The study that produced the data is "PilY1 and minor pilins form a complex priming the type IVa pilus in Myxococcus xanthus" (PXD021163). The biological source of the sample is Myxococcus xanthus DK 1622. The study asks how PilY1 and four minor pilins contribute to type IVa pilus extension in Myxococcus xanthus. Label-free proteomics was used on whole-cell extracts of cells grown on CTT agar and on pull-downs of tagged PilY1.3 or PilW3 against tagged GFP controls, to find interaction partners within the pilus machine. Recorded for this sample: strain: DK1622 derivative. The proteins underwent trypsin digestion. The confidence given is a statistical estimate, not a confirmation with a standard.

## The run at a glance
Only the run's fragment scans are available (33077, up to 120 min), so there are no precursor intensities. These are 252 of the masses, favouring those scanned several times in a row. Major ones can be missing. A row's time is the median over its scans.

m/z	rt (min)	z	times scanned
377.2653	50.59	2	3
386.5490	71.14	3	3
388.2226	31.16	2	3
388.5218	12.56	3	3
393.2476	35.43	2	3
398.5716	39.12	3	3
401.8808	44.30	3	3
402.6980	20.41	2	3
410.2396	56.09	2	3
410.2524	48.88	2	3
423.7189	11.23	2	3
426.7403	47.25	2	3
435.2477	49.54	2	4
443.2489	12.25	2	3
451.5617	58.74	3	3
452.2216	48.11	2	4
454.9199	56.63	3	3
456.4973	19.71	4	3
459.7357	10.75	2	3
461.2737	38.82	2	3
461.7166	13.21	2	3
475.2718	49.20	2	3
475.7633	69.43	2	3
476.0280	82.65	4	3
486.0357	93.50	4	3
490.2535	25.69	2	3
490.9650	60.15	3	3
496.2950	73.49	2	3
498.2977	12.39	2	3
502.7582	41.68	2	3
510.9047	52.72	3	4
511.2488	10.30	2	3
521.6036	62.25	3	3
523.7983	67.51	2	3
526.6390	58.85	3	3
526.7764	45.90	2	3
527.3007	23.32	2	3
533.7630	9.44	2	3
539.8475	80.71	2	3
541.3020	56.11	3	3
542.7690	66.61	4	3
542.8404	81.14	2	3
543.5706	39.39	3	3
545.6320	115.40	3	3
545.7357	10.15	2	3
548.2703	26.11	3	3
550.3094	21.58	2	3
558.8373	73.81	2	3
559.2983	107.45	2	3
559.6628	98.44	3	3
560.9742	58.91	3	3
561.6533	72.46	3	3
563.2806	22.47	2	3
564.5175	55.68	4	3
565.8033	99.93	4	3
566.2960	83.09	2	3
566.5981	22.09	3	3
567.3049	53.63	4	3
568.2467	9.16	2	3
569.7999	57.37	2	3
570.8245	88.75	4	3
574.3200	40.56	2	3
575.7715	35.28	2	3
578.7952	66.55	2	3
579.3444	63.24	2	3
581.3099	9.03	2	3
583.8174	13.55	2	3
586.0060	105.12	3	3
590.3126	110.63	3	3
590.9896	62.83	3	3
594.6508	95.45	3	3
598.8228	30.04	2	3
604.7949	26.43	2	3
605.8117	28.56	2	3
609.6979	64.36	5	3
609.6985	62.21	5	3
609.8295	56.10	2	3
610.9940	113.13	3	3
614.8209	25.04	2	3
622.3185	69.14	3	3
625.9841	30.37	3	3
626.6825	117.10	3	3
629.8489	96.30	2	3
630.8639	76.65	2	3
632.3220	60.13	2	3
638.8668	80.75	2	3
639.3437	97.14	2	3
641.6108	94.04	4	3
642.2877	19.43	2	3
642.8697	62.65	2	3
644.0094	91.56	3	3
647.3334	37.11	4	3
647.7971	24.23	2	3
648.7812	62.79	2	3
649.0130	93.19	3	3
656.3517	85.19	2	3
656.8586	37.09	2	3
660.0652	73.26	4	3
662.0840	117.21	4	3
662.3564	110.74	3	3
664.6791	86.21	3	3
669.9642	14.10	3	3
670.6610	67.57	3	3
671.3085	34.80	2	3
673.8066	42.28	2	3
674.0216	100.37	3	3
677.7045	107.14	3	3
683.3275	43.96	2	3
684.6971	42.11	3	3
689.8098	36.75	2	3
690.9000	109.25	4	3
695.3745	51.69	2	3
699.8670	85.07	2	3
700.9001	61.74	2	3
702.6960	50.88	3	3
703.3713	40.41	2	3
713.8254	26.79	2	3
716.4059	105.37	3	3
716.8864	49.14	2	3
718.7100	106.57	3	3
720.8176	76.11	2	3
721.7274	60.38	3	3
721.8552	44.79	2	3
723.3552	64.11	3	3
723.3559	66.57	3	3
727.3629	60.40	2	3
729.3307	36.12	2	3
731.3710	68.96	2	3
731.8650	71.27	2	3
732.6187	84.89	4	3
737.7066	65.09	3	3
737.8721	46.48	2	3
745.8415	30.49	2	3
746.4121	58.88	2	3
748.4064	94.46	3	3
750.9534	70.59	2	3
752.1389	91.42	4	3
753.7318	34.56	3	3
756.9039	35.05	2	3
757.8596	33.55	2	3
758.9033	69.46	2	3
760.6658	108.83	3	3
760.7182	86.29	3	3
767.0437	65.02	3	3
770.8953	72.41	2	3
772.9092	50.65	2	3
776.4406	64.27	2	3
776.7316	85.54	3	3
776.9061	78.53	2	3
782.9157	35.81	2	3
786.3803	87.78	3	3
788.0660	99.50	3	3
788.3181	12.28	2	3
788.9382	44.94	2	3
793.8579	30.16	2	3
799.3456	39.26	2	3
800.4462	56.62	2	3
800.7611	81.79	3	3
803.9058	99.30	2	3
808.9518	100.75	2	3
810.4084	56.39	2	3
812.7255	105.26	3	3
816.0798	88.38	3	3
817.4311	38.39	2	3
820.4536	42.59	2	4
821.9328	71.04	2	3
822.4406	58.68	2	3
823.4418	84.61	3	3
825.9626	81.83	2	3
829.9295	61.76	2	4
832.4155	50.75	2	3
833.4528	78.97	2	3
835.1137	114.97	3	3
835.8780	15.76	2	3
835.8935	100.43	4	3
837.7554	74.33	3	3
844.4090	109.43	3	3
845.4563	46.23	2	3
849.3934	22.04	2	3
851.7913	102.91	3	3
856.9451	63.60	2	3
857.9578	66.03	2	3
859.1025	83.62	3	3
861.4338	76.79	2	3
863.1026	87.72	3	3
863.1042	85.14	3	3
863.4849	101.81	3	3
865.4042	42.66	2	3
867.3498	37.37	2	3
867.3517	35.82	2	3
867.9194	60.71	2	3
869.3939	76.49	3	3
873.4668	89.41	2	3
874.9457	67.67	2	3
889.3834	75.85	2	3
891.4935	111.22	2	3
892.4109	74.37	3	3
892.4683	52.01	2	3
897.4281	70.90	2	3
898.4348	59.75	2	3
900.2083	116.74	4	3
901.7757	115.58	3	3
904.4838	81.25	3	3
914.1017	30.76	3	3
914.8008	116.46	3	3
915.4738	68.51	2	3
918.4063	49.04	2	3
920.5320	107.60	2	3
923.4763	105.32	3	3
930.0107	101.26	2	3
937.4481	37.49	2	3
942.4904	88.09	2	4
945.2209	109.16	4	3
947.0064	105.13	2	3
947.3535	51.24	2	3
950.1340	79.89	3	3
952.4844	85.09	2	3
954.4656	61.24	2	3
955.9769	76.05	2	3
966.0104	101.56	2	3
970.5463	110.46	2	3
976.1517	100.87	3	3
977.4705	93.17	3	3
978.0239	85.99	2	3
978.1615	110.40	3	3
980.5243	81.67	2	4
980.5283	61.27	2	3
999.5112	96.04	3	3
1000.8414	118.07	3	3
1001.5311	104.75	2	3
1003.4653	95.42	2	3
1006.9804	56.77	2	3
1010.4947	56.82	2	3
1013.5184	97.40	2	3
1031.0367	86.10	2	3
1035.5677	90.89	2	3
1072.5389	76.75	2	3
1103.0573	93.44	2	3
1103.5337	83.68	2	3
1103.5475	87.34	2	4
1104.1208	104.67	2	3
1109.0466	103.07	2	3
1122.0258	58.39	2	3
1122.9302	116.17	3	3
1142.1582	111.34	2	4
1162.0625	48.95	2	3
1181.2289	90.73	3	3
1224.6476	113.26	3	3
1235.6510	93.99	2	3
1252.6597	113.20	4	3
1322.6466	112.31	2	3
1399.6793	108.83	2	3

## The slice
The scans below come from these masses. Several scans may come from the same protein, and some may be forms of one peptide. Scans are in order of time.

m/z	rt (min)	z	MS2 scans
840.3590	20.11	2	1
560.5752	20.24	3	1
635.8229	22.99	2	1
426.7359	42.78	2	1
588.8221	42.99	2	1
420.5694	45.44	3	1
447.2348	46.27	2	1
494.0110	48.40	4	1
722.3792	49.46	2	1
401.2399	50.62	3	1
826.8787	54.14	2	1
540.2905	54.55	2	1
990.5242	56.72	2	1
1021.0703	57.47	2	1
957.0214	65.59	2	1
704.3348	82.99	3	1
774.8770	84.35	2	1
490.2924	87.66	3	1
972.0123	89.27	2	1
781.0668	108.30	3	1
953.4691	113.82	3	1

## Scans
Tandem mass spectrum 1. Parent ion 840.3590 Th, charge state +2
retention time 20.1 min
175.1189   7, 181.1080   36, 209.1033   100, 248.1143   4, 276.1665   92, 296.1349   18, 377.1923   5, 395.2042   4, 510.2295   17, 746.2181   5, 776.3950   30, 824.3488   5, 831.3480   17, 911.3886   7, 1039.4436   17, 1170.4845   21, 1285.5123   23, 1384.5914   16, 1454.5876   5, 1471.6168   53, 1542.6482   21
Fragment annotation: 175.1189 (y1 +R), 276.1665 (y2 +T), 824.3488 (y8), 911.3886 (y9 +S), 1039.4436 (y10 +Q), 1170.4845 (y11 +M), 1285.5123 (y12 +D), 1384.5914 (y13 +V), 1471.6168 (y14 +S), 1542.6482 (y15 +A), 209.1033 (b2 +HA), 296.1349 (b3 +S), 395.2042 (b4 +V), 510.2295 (b5 +D), 1454.5876 (y14-NH3), 377.1923 (b4-H2O), 181.1080 (a2), 831.3480 (precursor-H2O²⁺)
First choice: HASVDMQSSASMGDTR
Est. probability: 0.99
Could also be: nothing close
Protein: Alpha-2-macroglobulin (MXAN_2974, Q1D840)

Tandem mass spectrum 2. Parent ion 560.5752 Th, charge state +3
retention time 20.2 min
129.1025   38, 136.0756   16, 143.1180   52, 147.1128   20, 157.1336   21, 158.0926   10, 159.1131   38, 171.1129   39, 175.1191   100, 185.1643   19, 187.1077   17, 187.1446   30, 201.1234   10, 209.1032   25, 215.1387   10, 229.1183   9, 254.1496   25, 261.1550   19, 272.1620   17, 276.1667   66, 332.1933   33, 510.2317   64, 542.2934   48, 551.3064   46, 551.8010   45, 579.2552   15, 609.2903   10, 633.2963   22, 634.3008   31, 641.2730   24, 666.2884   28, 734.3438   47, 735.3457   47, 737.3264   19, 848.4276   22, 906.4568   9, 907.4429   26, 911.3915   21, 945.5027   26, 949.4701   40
Same neutral mass as scan 1, at another charge and at about the same time. Shared peaks include scan 1's b2, b5, y1, y2 and y9.
Fragment annotation: 175.1191 (y1 +R), 276.1667 (y2 +T), 579.2552 (y5 +MGD), 666.2884 (y6 +S), 737.3264 (y7 +A), 911.3915 (y9 +SS), 209.1032 (b2 +HA), 510.2317 (b5 +SVD), 641.2730 (b6 +M), 158.0926 (y1-NH3)
First choice: HASVDMQSSASMGDTR
Est. probability: 0.99
Could also be: nothing close
Protein: Alpha-2-macroglobulin (MXAN_2974, Q1D840)

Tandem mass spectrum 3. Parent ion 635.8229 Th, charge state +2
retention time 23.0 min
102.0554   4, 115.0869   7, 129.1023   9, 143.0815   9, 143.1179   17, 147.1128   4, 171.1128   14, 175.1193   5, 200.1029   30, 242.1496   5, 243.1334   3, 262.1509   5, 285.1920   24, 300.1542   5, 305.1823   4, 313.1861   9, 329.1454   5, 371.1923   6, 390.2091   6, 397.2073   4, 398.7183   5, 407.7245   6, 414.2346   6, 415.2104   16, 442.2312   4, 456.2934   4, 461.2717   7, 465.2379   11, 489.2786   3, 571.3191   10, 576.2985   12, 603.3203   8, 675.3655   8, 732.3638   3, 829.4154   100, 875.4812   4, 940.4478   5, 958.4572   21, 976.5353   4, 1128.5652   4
Fragment annotation: 175.1193 (y1 +R), 262.1509 (y2 +S), 390.2091 (y3 +Q), 489.2786 (y4 +V), 603.3203 (y5 +N), 732.3638 (y6 +E), 829.4154 (y7 +P), 415.2104 (y7²⁺), 958.4572 (y8 +E), 1128.5652 (y10 +GL), 143.0815 (b2 +AA), 200.1029 (b3 +G), 313.1861 (b4 +L), 442.2312 (b5 +E), 940.4478 (y8-H2O), 115.0869 (a2), 285.1920 (a4), 414.2346 (a5), 143.1179 (internal-GL-CO), 171.1128 (internal-GL), 242.1496 (internal-AGL), 243.1334 (internal-LE), 300.1542 (internal-GLE), 371.1923 (internal-AGLE), 397.2073 (internal-GLEP), 102.0554 (imm(E))
First choice: AAGLEPENVQSR
Est. probability: 0.99
Could also be: nothing close
Protein: Alpha-2-macroglobulin (MXAN_2974, Q1D840)

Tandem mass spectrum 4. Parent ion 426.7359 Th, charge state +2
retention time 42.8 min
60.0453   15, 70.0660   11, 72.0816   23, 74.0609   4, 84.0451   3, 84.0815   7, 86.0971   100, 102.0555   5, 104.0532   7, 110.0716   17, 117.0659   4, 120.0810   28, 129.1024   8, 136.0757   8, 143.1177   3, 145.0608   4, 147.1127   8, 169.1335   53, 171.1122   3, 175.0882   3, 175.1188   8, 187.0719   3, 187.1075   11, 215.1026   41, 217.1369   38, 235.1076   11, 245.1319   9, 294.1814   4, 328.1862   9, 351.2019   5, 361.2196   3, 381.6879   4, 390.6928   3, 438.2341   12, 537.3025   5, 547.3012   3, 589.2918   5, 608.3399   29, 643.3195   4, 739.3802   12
Fragment annotation: 147.1127 (y1 +K), 294.1814 (y2 +F), 351.2019 (y3 +G), 438.2341 (y4 +S), 537.3025 (y5 +V), 608.3399 (y6 +A), 739.3802 (y7 +M), 245.1319 (b2 +LM), 129.1024 (y1-H2O), 217.1369 (a2), 117.0659 (internal-SG-CO), 143.1177 (internal-AV-CO), 145.0608 (internal-SG), 171.1122 (internal-AV), 187.1075 (internal-VS), 60.0453 (imm(S)), 72.0816 (imm(V)), 84.0815 (imm(K-NH3)), 86.0971 (imm(L/I)), 104.0532 (imm(M)), 120.0810 (imm(F))
First choice: LMAVSGFK
Est. probability: 0.99
Could also be: nothing close
Protein: Alpha-2-macroglobulin (MXAN_2974, Q1D840)

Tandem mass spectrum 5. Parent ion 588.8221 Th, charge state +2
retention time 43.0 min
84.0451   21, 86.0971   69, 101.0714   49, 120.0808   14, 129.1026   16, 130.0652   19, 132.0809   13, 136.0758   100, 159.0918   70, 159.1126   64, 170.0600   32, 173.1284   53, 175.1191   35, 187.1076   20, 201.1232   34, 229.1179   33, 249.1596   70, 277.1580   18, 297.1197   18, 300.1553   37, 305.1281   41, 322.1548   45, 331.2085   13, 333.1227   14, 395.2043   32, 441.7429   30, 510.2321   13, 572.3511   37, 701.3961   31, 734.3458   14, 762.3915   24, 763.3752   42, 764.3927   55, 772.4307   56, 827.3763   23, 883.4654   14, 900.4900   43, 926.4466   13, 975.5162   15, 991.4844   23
Fragment annotation: 175.1191 (y1 +R), 331.2085 (y3 +GV), 572.3511 (y6 +GAL), 701.3961 (y7 +E), 772.4307 (y8 +A), 900.4900 (y9 +Q), 277.1580 (b2 +YL), 883.4654 (y9-NH3), 441.7429 (y9-H2O²⁺), 249.1596 (a2), 84.0451 (imm(E-H2O)), 86.0971 (imm(L/I)), 101.0714 (imm(Q)), 136.0758 (imm(Y))
First choice: YLQAEGALGVR
Est. probability: 0.99
Could also be: nothing close
Protein: Alpha-2-macroglobulin (MXAN_2974, Q1D840)

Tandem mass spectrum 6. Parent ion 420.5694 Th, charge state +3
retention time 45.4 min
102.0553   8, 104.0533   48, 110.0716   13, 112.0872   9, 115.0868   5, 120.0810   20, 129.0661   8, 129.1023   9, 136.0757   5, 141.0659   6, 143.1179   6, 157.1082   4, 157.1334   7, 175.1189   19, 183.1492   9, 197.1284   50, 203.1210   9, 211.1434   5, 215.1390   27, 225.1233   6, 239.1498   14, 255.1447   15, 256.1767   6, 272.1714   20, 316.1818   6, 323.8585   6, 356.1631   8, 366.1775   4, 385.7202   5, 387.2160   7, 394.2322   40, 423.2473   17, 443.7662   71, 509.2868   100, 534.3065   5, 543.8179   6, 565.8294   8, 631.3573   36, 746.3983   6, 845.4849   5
Fragment annotation: 175.1189 (y1 +R), 272.1714 (y2 +P), 534.3065 (y4 +YV), 631.3573 (y5 +P), 316.1818 (y5²⁺), 394.2322 (y6²⁺ +R), 443.7662 (y7²⁺ +V), 509.2868 (y8²⁺ +M), 565.8294 (y9²⁺ +L), 157.1082 (y1-H2O), 255.1447 (y2-NH3), 385.7202 (y6-NH3²⁺), 225.1233 (b2-H2O), 356.1631 (b3-H2O), 102.0553 (a1), 215.1390 (a2), 197.1284 (internal-VP), 256.1767 (internal-VR), 387.2160 (internal-MVR), 104.0533 (imm(M)), 112.0872 (imm(R-NH3)), 136.0757 (imm(Y))
First choice: ELMVRPYVPR
Est. probability: 0.99
Could also be: nothing close
Protein: Alpha-2-macroglobulin (MXAN_2974, Q1D840)

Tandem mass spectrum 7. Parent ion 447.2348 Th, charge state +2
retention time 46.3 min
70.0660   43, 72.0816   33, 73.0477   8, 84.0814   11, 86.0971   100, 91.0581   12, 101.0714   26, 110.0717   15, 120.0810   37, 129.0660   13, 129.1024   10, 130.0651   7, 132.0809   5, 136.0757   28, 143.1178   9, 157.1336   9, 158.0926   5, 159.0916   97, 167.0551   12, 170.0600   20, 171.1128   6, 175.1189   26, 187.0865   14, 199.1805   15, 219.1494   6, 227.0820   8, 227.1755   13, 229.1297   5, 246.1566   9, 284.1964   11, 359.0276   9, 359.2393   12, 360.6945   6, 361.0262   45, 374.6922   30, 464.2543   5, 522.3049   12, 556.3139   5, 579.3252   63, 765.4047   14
Fragment annotation: 175.1189 (y1 +R), 246.1566 (y2 +A), 359.2393 (y3 +L), 522.3049 (y4 +Y), 579.3252 (y5 +G), 765.4047 (y6 +W), 129.0660 (b2 +GA), 158.0926 (y1-NH3), 229.1297 (y2-NH3), 374.6922 (y6-NH3²⁺), 101.0714 (a2), 86.0971 (imm(L/I)), 136.0757 (imm(Y)), 159.0916 (imm(W))
First choice: GAWGYLAR
Est. probability: 0.99
Could also be: nothing close
Protein: Alpha-2-macroglobulin (MXAN_2974, Q1D840)

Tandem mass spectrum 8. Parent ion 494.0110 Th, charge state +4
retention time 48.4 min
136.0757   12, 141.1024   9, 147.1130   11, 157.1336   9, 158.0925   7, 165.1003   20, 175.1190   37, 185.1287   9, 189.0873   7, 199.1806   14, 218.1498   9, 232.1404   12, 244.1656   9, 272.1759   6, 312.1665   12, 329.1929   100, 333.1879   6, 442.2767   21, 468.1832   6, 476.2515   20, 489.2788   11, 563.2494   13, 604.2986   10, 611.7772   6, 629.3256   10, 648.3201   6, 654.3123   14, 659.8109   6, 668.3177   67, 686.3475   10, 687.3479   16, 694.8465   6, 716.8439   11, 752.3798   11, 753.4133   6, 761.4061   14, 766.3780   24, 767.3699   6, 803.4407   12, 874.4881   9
Fragment annotation: 175.1190 (y1 +R), 232.1404 (y2 +G), 329.1929 (y3 +P), 165.1003 (y3²⁺), 442.2767 (y4 +L), 468.1832 (b4), 563.2494 (b10²⁺), 611.7772 (b11²⁺ +P), 668.3177 (b12²⁺ +L), 716.8439 (b13²⁺ +P), 766.3780 (b14²⁺ +V), 158.0925 (y1-NH3), 312.1665 (y3-NH3), 659.8109 (b12-NH3²⁺), 189.0873 (a2)
First choice: SENHSDGELRPLPVLPGR
Est. probability: 0.99
Could also be: nothing close
Protein: Alpha-2-macroglobulin (MXAN_2974, Q1D840)

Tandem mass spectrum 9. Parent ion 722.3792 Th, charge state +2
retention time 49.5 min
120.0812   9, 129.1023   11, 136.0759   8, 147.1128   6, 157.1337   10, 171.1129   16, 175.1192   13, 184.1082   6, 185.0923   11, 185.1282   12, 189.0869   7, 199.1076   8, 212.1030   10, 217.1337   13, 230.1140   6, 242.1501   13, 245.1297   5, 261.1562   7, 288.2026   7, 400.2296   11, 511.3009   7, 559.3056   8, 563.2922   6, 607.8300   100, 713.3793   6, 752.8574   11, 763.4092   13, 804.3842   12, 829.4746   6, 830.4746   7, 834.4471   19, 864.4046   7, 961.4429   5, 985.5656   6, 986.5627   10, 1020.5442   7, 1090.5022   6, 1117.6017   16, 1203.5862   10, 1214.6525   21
Fragment annotation: 175.1192 (y1 +R), 400.2296 (y3 +PQ), 563.2922 (y4 +Y), 763.4092 (y6 +SL), 834.4471 (y7 +A), 1020.5442 (y9 +SV), 1117.6017 (y10 +P), 559.3056 (y10²⁺), 1214.6525 (y11 +P), 607.8300 (y11²⁺), 230.1140 (b2 +QT), 212.1030 (b2-H2O), 713.3793 (precursor-H2O²⁺), 171.1129 (internal-VA), 185.0923 (internal-PS), 199.1076 (internal-TP), 136.0759 (imm(Y))
First choice: QTPPSVASLYPQR
Est. probability: 0.90
Could also be: nothing close
Protein: Alpha-2-macroglobulin (MXAN_2974, Q1D840)

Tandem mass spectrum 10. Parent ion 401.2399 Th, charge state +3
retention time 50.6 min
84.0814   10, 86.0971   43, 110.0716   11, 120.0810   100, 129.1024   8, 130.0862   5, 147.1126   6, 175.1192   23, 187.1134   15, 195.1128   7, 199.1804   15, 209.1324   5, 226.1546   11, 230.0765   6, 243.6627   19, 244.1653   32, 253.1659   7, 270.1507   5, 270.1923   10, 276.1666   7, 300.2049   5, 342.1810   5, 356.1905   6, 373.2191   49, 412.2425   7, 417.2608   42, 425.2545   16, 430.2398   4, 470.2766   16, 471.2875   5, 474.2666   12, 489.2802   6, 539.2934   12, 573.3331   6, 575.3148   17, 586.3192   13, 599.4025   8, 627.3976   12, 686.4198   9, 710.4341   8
Fragment annotation: 175.1192 (y1 +R), 276.1666 (y2 +T), 373.2191 (y3 +P), 187.1134 (y3²⁺), 474.2666 (y4 +T), 575.3148 (y5 +T), 270.1923 (b2 +LR), 417.2608 (b3 +F), 209.1324 (b3²⁺), 627.3976 (b5 +PL), 356.1905 (y3-NH3), 253.1659 (b2-NH3), 710.4341 (b6-H2O), 599.4025 (a5), 86.0971 (imm(L/I)), 120.0810 (imm(F))
First choice: LRFPLTTPTR
Est. probability: 0.99
Could also be: nothing close
Protein: Alpha-2-macroglobulin (MXAN_2974, Q1D840)

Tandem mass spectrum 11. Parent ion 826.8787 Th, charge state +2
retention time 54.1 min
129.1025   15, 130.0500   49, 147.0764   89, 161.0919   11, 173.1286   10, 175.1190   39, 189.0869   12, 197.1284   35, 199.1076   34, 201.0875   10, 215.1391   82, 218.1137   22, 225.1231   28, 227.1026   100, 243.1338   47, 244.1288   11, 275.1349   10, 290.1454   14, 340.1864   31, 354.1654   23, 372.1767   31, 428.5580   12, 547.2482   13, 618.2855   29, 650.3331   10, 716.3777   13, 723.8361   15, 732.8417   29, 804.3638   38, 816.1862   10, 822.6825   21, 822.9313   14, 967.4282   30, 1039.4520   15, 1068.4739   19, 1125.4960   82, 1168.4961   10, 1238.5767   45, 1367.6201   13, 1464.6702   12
Fragment annotation: 175.1190 (y1 +R), 290.1454 (y2 +D), 547.2482 (y4 +QE), 618.2855 (y5 +A), 804.3638 (y6 +W), 967.4282 (y7 +Y), 1068.4739 (y8 +T), 1125.4960 (y9 +G), 1238.5767 (y10 +L), 1367.6201 (y11 +E), 1464.6702 (y12 +P), 732.8417 (y12²⁺), 189.0869 (b2 +TS), 723.8361 (y12-H2O²⁺), 161.0919 (a2), 340.1864 (internal-PEL)
First choice: TSPELGTYWAQEDR
Est. probability: 0.99
Could also be: nothing close
Protein: Alpha-2-macroglobulin (MXAN_2974, Q1D840)

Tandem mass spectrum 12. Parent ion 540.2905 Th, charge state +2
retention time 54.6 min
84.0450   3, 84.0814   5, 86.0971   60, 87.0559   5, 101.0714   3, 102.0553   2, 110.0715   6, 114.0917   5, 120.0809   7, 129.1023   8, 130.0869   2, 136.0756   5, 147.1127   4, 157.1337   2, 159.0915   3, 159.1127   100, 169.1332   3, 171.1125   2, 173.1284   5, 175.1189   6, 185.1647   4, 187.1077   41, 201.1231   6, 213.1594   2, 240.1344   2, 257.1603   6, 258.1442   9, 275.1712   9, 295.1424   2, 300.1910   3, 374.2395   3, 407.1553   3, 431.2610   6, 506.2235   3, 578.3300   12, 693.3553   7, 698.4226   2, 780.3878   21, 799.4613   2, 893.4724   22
Fragment annotation: 147.1127 (y1 +K), 275.1712 (y2 +Q), 374.2395 (y3 +V), 431.2610 (y4 +G), 578.3300 (y5 +F), 693.3553 (y6 +D), 780.3878 (y7 +S), 893.4724 (y8 +L), 187.1077 (b2 +SV), 300.1910 (b3 +L), 129.1023 (y1-H2O), 130.0869 (y1-NH3), 257.1603 (y2-H2O), 258.1442 (y2-NH3), 159.1127 (a2), 173.1284 (internal-LS-CO), 185.1647 (internal-VL-CO), 201.1231 (internal-LS), 213.1594 (internal-VL), 407.1553 (internal-SDFG), 84.0450 (imm(Q-NH3)), 84.0814 (imm(K-NH3)), 86.0971 (imm(L/I)), 101.0714 (imm(Q)), 120.0809 (imm(F))
First choice: SVLSDFGVQK
Est. probability: 0.99
Could also be: nothing close
Protein: Alpha-2-macroglobulin (MXAN_2974, Q1D840)

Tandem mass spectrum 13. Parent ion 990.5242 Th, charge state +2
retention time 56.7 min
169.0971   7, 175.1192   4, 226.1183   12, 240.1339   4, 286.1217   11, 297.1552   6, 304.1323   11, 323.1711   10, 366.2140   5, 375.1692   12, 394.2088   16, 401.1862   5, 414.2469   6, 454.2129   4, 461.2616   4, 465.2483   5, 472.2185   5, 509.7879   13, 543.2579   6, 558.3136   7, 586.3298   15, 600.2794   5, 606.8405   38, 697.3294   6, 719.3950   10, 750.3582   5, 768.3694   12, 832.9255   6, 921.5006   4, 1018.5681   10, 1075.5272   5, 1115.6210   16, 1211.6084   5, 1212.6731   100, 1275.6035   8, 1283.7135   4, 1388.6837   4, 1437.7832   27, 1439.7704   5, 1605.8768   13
Fragment annotation: 175.1192 (y1 +R), 414.2469 (y4 +APA), 1018.5681 (y10), 509.7879 (y10²⁺), 1115.6210 (y11 +P), 558.3136 (y11²⁺), 1212.6731 (y12 +P), 606.8405 (y12²⁺), 1283.7135 (y13 +A), 719.3950 (y15²⁺ +PG), 1605.8768 (y17 +PA), 304.1323 (b3 +ATM), 375.1692 (b4 +A), 472.2185 (b5 +P), 543.2579 (b6 +A), 697.3294 (b8 +PG), 768.3694 (b9 +A), 286.1217 (b3-H2O), 454.2129 (b5-H2O), 750.3582 (b9-H2O), 169.0971 (internal-AP), 226.1183 (internal-APG), 240.1339 (internal-APA), 297.1552 (internal-APGA), 323.1711 (internal-PAPG), 394.2088 (internal-PAPGA), 401.1862 (internal-TMAP)
First choice: ATMAPAPGAPPPPPLAEAPAR
Est. probability: 0.99
Could also be: nothing close
Protein: Alpha-2-macroglobulin (MXAN_2974, Q1D840)

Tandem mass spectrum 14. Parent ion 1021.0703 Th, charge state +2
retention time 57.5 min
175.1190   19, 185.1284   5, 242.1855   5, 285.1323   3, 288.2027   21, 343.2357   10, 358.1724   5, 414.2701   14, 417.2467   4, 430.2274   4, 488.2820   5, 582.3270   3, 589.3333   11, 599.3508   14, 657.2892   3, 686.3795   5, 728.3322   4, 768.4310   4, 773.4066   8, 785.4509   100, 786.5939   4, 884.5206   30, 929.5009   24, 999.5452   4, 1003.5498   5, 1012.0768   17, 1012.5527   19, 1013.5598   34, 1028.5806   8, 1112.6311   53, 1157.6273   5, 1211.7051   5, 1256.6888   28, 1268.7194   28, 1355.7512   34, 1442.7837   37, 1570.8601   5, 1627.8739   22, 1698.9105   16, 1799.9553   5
Fragment annotation: 175.1190 (y1 +R), 288.2027 (y2 +L), 417.2467 (y3 +E), 488.2820 (y4 +A), 589.3333 (y5 +T), 785.4509 (y7 +PV), 884.5206 (y8 +V), 1013.5598 (y9 +E), 1112.6311 (y10 +V), 1211.7051 (y11 +V), 1268.7194 (y12 +G), 1355.7512 (y13 +S), 1442.7837 (y14 +S), 1570.8601 (y15 +Q), 1627.8739 (y16 +G), 1698.9105 (y17 +A), 1799.9553 (y18 +T), 242.1855 (b2 +KL), 343.2357 (b3 +T), 414.2701 (b4 +A), 599.3508 (b6 +GQ), 686.3795 (b7 +S), 773.4066 (b8 +S), 929.5009 (b10 +GV), 1028.5806 (b11 +V), 1157.6273 (b12 +E), 1256.6888 (b13 +V), 768.4310 (y7-NH3), 582.3270 (b6-NH3), 1012.0768 (precursor-H2O²⁺), 1012.5527 (precursor-NH3²⁺), 358.1724 (internal-TAGQ)
First choice: KLTAGQSSGVVEVPVTAELR
Est. probability: 0.99
Could also be: nothing close
Protein: Alpha-2-macroglobulin (MXAN_2974, Q1D840)

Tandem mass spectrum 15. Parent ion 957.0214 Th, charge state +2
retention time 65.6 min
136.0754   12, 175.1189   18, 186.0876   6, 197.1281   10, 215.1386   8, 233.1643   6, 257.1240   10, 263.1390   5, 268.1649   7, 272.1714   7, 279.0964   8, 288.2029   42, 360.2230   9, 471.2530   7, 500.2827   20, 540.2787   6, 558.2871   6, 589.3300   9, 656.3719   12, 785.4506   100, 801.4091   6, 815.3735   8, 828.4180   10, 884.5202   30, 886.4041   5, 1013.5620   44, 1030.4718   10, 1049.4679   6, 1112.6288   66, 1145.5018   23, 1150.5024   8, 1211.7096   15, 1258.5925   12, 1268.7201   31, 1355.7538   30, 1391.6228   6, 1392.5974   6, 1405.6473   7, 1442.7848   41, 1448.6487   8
Against scan 14, this peptide measures about 128.10 Da lighter. The peaks in common include scan 14's y7, y8, y9, y10, y11, y12, y13 and y14. Moved by the same mass: scan 14's b3 to 215.1386 (b2 here), b6 to 471.2530 (b5 here), b7 to 558.2871 (b6 here), b10 to 801.4091 (b9 here).
Fragment annotation: 175.1189 (y1 +R), 288.2029 (y2 +L), 589.3300 (y5 +TAE), 785.4506 (y7 +PV), 884.5202 (y8 +V), 1013.5620 (y9 +E), 1112.6288 (y10 +V), 1211.7096 (y11 +V), 1268.7201 (y12 +G), 1355.7538 (y13 +S), 1442.7848 (y14 +S), 215.1386 (b2 +LT), 471.2530 (b5 +AGQ), 558.2871 (b6 +S), 801.4091 (b9 +SGV), 197.1281 (b2-H2O), 268.1649 (b3-H2O), 540.2787 (b6-H2O), 186.0876 (internal-GQ), 257.1240 (internal-AGQ)
First choice: LTAGQSSGVVEVPVTAELR
Est. probability: 0.99
Could also be: nothing close
Protein: Alpha-2-macroglobulin (MXAN_2974, Q1D840)
Likely also present: YDETFIDSDGDGVPDIR, 2+, precursor 957.42. Ions: 279.0964 (b2), 500.2827 (y4), 656.3719 (y6), 828.4180 (y8), 1145.5018 (y11), 1258.5925 (y12)

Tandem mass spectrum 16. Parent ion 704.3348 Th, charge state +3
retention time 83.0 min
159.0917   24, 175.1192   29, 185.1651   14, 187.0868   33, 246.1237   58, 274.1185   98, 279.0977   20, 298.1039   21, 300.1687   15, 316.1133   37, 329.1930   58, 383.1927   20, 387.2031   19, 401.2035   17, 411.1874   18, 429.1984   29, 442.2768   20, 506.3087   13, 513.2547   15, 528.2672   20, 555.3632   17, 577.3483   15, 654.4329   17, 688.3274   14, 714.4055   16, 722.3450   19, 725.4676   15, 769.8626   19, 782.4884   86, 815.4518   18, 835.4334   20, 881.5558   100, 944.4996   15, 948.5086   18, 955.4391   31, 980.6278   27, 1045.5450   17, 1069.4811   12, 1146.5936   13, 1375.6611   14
Fragment annotation: 175.1192 (y1 +R), 506.3087 (y4 +FAL), 577.3483 (y5 +A), 714.4055 (y6 +H), 815.4518 (y7 +T), 944.4996 (y8 +E), 1045.5450 (y9 +T), 1146.5936 (y10 +T), 1375.6611 (y12 +ND), 688.3274 (y12²⁺), 769.8626 (y13²⁺ +Y), 274.1185 (b2 +SW), 387.2031 (b3 +L), 246.1237 (a2), 159.0917 (imm(W))
First choice: SWLWYNDTTETHAFALR
Est. probability: 0.99
Could also be: nothing close
Protein: Alpha-2-macroglobulin (MXAN_2974, Q1D840)
Likely also present: EADLVVGAVLIPGR, 2+, precursor 704.91. Ions: 316.1133 (b3), 329.1930 (y3), 429.1984 (b4), 442.2768 (y4), 528.2672 (b5), 555.3632 (y5), 654.4329 (y6), 725.4676 (y7), 782.4884 (y8), 881.5558 (y9), 980.6278 (y10)

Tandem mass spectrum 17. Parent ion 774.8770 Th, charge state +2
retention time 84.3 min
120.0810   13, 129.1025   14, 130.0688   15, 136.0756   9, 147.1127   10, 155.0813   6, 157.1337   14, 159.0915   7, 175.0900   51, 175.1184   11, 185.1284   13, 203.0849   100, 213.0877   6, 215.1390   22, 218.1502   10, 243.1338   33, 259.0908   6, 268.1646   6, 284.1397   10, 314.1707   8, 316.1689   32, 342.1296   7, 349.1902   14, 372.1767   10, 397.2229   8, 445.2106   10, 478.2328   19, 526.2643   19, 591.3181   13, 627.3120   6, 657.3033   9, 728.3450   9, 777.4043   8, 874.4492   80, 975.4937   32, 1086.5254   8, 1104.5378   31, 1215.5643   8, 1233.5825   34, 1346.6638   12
Fragment annotation: 147.1127 (y1 +K), 218.1502 (y2 +A), 349.1902 (y3 +M), 478.2328 (y4 +E), 591.3181 (y5 +L), 874.4492 (y7 +PW), 975.4937 (y8 +T), 1104.5378 (y9 +E), 1233.5825 (y10 +E), 1346.6638 (y11 +L), 203.0849 (b2 +MA), 316.1689 (b3 +L), 445.2106 (b4 +E), 129.1025 (y1-H2O), 1086.5254 (y9-H2O), 1215.5643 (y10-H2O), 175.0900 (a2), 157.1337 (internal-AL-CO), 185.1284 (internal-AL), 215.1390 (internal-LE-CO), 243.1338 (internal-LE), 259.0908 (internal-EE), 284.1397 (internal-PW), 314.1707 (internal-ALE), 372.1767 (internal-LEE), 397.2229 (internal-PWL), 526.2643 (internal-PWLE), 657.3033 (internal-PWLEM), 728.3450 (internal-PWLEMA), 159.0915 (imm(W))
First choice: MALEETPWLEMAK
Est. probability: 0.99
Could also be: nothing close
Protein: Alpha-2-macroglobulin (MXAN_2974, Q1D840)

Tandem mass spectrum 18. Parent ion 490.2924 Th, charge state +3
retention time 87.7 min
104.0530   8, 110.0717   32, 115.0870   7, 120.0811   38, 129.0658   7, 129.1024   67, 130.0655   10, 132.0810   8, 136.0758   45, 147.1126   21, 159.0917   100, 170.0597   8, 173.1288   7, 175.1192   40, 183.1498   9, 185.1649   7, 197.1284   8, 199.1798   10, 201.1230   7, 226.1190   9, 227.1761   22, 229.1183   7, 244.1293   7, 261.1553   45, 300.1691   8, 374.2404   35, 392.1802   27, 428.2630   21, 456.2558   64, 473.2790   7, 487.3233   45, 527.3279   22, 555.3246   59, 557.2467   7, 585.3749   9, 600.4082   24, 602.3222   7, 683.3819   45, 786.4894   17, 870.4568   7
Fragment annotation: 147.1126 (y1 +K), 261.1553 (y2 +N), 374.2404 (y3 +L), 487.3233 (y4 +L), 600.4082 (y5 +L), 786.4894 (y6 +W), 456.2558 (b4), 555.3246 (b5 +V), 683.3819 (b6 +Q), 129.1024 (y1-H2O), 244.1293 (y2-NH3), 428.2630 (a4), 527.3279 (a5), 199.1798 (internal-LL-CO), 227.1761 (internal-LL), 300.1691 (internal-WL), 159.0917 (imm(W))
First choice: REGLVQWLLLNK
Est. probability: 0.99
Could also be: nothing close
Protein: Alpha-2-macroglobulin (MXAN_2974, Q1D840)

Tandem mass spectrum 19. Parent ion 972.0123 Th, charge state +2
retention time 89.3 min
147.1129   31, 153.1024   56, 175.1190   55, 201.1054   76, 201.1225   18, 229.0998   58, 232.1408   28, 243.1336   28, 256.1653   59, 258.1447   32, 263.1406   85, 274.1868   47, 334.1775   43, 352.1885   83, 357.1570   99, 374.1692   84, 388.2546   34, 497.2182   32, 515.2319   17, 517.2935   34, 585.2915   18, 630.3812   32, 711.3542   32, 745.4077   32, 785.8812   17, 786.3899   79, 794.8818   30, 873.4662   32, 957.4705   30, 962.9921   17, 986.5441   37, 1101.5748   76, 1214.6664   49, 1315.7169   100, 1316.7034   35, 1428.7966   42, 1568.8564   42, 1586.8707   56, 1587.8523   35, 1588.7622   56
Fragment annotation: 147.1129 (y1 +K), 388.2546 (y3 +LQ), 517.2935 (y4 +E), 630.3812 (y5 +L), 745.4077 (y6 +D), 873.4662 (y7 +Q), 986.5441 (y8 +I), 1101.5748 (y9 +D), 1214.6664 (y10 +L), 1315.7169 (y11 +T), 1428.7966 (y12 +L), 1586.8707 (y14 +GT), 229.0998 (b2 +PM), 357.1570 (b3 +Q), 515.2319 (b5 +GT), 957.4705 (b9), 258.1447 (y2-NH3), 1568.8564 (y14-H2O), 497.2182 (b5-H2O), 711.3542 (b7-H2O), 201.1054 (a2), 962.9921 (precursor-H2O²⁺), 243.1336 (internal-LE)
First choice: PMQGTLTLDIQDLELQK
Est. probability: 0.99
Could also be: nothing close
Protein: Alpha-2-macroglobulin (MXAN_2974, Q1D840)

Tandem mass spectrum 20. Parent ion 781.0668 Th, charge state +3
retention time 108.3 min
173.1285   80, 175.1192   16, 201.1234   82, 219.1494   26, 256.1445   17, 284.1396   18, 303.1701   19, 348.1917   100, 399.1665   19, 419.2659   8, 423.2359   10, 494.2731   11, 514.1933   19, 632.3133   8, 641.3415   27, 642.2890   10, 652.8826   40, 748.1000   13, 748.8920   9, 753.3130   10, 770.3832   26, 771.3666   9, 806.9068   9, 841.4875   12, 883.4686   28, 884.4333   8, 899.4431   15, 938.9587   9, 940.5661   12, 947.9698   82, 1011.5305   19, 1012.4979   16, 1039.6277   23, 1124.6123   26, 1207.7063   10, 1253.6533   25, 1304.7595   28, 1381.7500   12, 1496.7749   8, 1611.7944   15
Fragment annotation: 175.1192 (y1 +R), 423.2359 (y3 +TF), 494.2731 (y4 +A), 641.3415 (y5 +F), 770.3832 (y6 +E), 883.4686 (y7 +L), 1011.5305 (y8 +Q), 1124.6123 (y9 +L), 1253.6533 (y10 +E), 1381.7500 (y11 +K), 1496.7749 (y12 +D), 748.8920 (y12²⁺), 1611.7944 (y13 +D), 899.4431 (y14²⁺ +W), 947.9698 (y15²⁺ +P), 201.1234 (b2 +SI), 348.1917 (b3 +F), 938.9587 (y15-H2O²⁺), 173.1285 (a2), 256.1445 (internal-PW-CO), 284.1396 (internal-PW), 399.1665 (internal-PWD), 514.1933 (internal-PWDD), 642.2890 (internal-PWDDK)
First choice: SIFVPWDDKELQLEFATFR
Est. probability: 0.99
Could also be: nothing close
Protein: Alpha-2-macroglobulin (MXAN_2974, Q1D840)

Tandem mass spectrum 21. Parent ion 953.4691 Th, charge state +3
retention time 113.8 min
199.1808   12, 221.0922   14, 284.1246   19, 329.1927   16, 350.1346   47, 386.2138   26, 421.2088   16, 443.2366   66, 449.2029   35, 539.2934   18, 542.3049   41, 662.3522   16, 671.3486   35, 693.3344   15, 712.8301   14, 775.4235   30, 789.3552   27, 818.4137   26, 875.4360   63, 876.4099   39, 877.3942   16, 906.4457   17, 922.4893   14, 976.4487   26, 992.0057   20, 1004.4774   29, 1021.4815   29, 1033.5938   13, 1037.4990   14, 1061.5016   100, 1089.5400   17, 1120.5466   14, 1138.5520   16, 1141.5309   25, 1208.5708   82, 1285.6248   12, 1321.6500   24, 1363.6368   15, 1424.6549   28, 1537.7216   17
Fragment annotation: 329.1927 (y3 +PGR), 386.2138 (y4 +G), 443.2366 (y5 +G), 542.3049 (y6 +V), 671.3486 (y7 +E), 818.4137 (y8 +F), 875.4360 (y9 +G), 1004.4774 (y10 +E), 1061.5016 (y11 +G), 1208.5708 (y12 +F), 1321.6500 (y13 +L), 992.0057 (y20²⁺), 221.0922 (b2 +YG), 350.1346 (b3 +E), 449.2029 (b4 +V), 789.3552 (b7 +PGW), 1141.5309 (b11), 1424.6549 (b14 +PDA), 1537.7216 (b15 +L), 421.2088 (a4), 284.1246 (internal-APD)
First choice: YGEVPGWSPPAPDALLFGEGFEVGGPGR
Est. probability: 0.99
Could also be: nothing close
Protein: Alpha-2-macroglobulin (MXAN_2974, Q1D840)

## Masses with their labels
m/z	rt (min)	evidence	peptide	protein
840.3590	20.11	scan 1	HASVDMQSSASMGDTR	Alpha-2-macroglobulin (Q1D840)
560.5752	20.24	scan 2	HASVDMQSSASMGDTR	Alpha-2-macroglobulin (Q1D840)
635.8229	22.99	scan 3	AAGLEPENVQSR	Alpha-2-macroglobulin (Q1D840)
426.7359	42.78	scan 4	LMAVSGFK	Alpha-2-macroglobulin (Q1D840)
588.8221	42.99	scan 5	YLQAEGALGVR	Alpha-2-macroglobulin (Q1D840)
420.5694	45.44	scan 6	ELMVRPYVPR	Alpha-2-macroglobulin (Q1D840)
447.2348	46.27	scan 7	GAWGYLAR	Alpha-2-macroglobulin (Q1D840)
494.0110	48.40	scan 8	SENHSDGELRPLPVLPGR	Alpha-2-macroglobulin (Q1D840)
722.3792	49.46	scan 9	QTPPSVASLYPQR	Alpha-2-macroglobulin (Q1D840)
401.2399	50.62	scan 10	LRFPLTTPTR	Alpha-2-macroglobulin (Q1D840)
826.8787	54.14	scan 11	TSPELGTYWAQEDR	Alpha-2-macroglobulin (Q1D840)
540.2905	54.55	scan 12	SVLSDFGVQK	Alpha-2-macroglobulin (Q1D840)
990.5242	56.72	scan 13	ATMAPAPGAPPPPPLAEAPAR	Alpha-2-macroglobulin (Q1D840)
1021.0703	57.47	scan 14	KLTAGQSSGVVEVPVTAELR	Alpha-2-macroglobulin (Q1D840)
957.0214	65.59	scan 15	LTAGQSSGVVEVPVTAELR	Alpha-2-macroglobulin (Q1D840)
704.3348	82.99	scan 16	SWLWYNDTTETHAFALR	Alpha-2-macroglobulin (Q1D840)
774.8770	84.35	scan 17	MALEETPWLEMAK	Alpha-2-macroglobulin (Q1D840)
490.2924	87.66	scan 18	REGLVQWLLLNK	Alpha-2-macroglobulin (Q1D840)
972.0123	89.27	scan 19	PMQGTLTLDIQDLELQK	Alpha-2-macroglobulin (Q1D840)
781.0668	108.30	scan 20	SIFVPWDDKELQLEFATFR	Alpha-2-macroglobulin (Q1D840)
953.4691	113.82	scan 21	YGEVPGWSPPAPDALLFGEGFEVGGPGR	Alpha-2-macroglobulin (Q1D840)

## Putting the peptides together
- Scans 1, 2, 3, 4, 5, 6, 7, 8, 9, 10, 11, 12, 13, 14, 15, 16, 17, 18, 19, 20 and 21: 20 peptides of Alpha-2-macroglobulin (MXAN_2974, Q1D840). These scans cover residues 980-987, 1006-1025, 1046-1064, 1109-1137, 1144-1171, 1193-1213, 1299-1308, 1329-1355, 1370-1379, 1391-1408, 1521-1533, 1609-1616, 1709-1739, 1751-1762, 1783-1793 and 1923-1934 of its 2008 residues.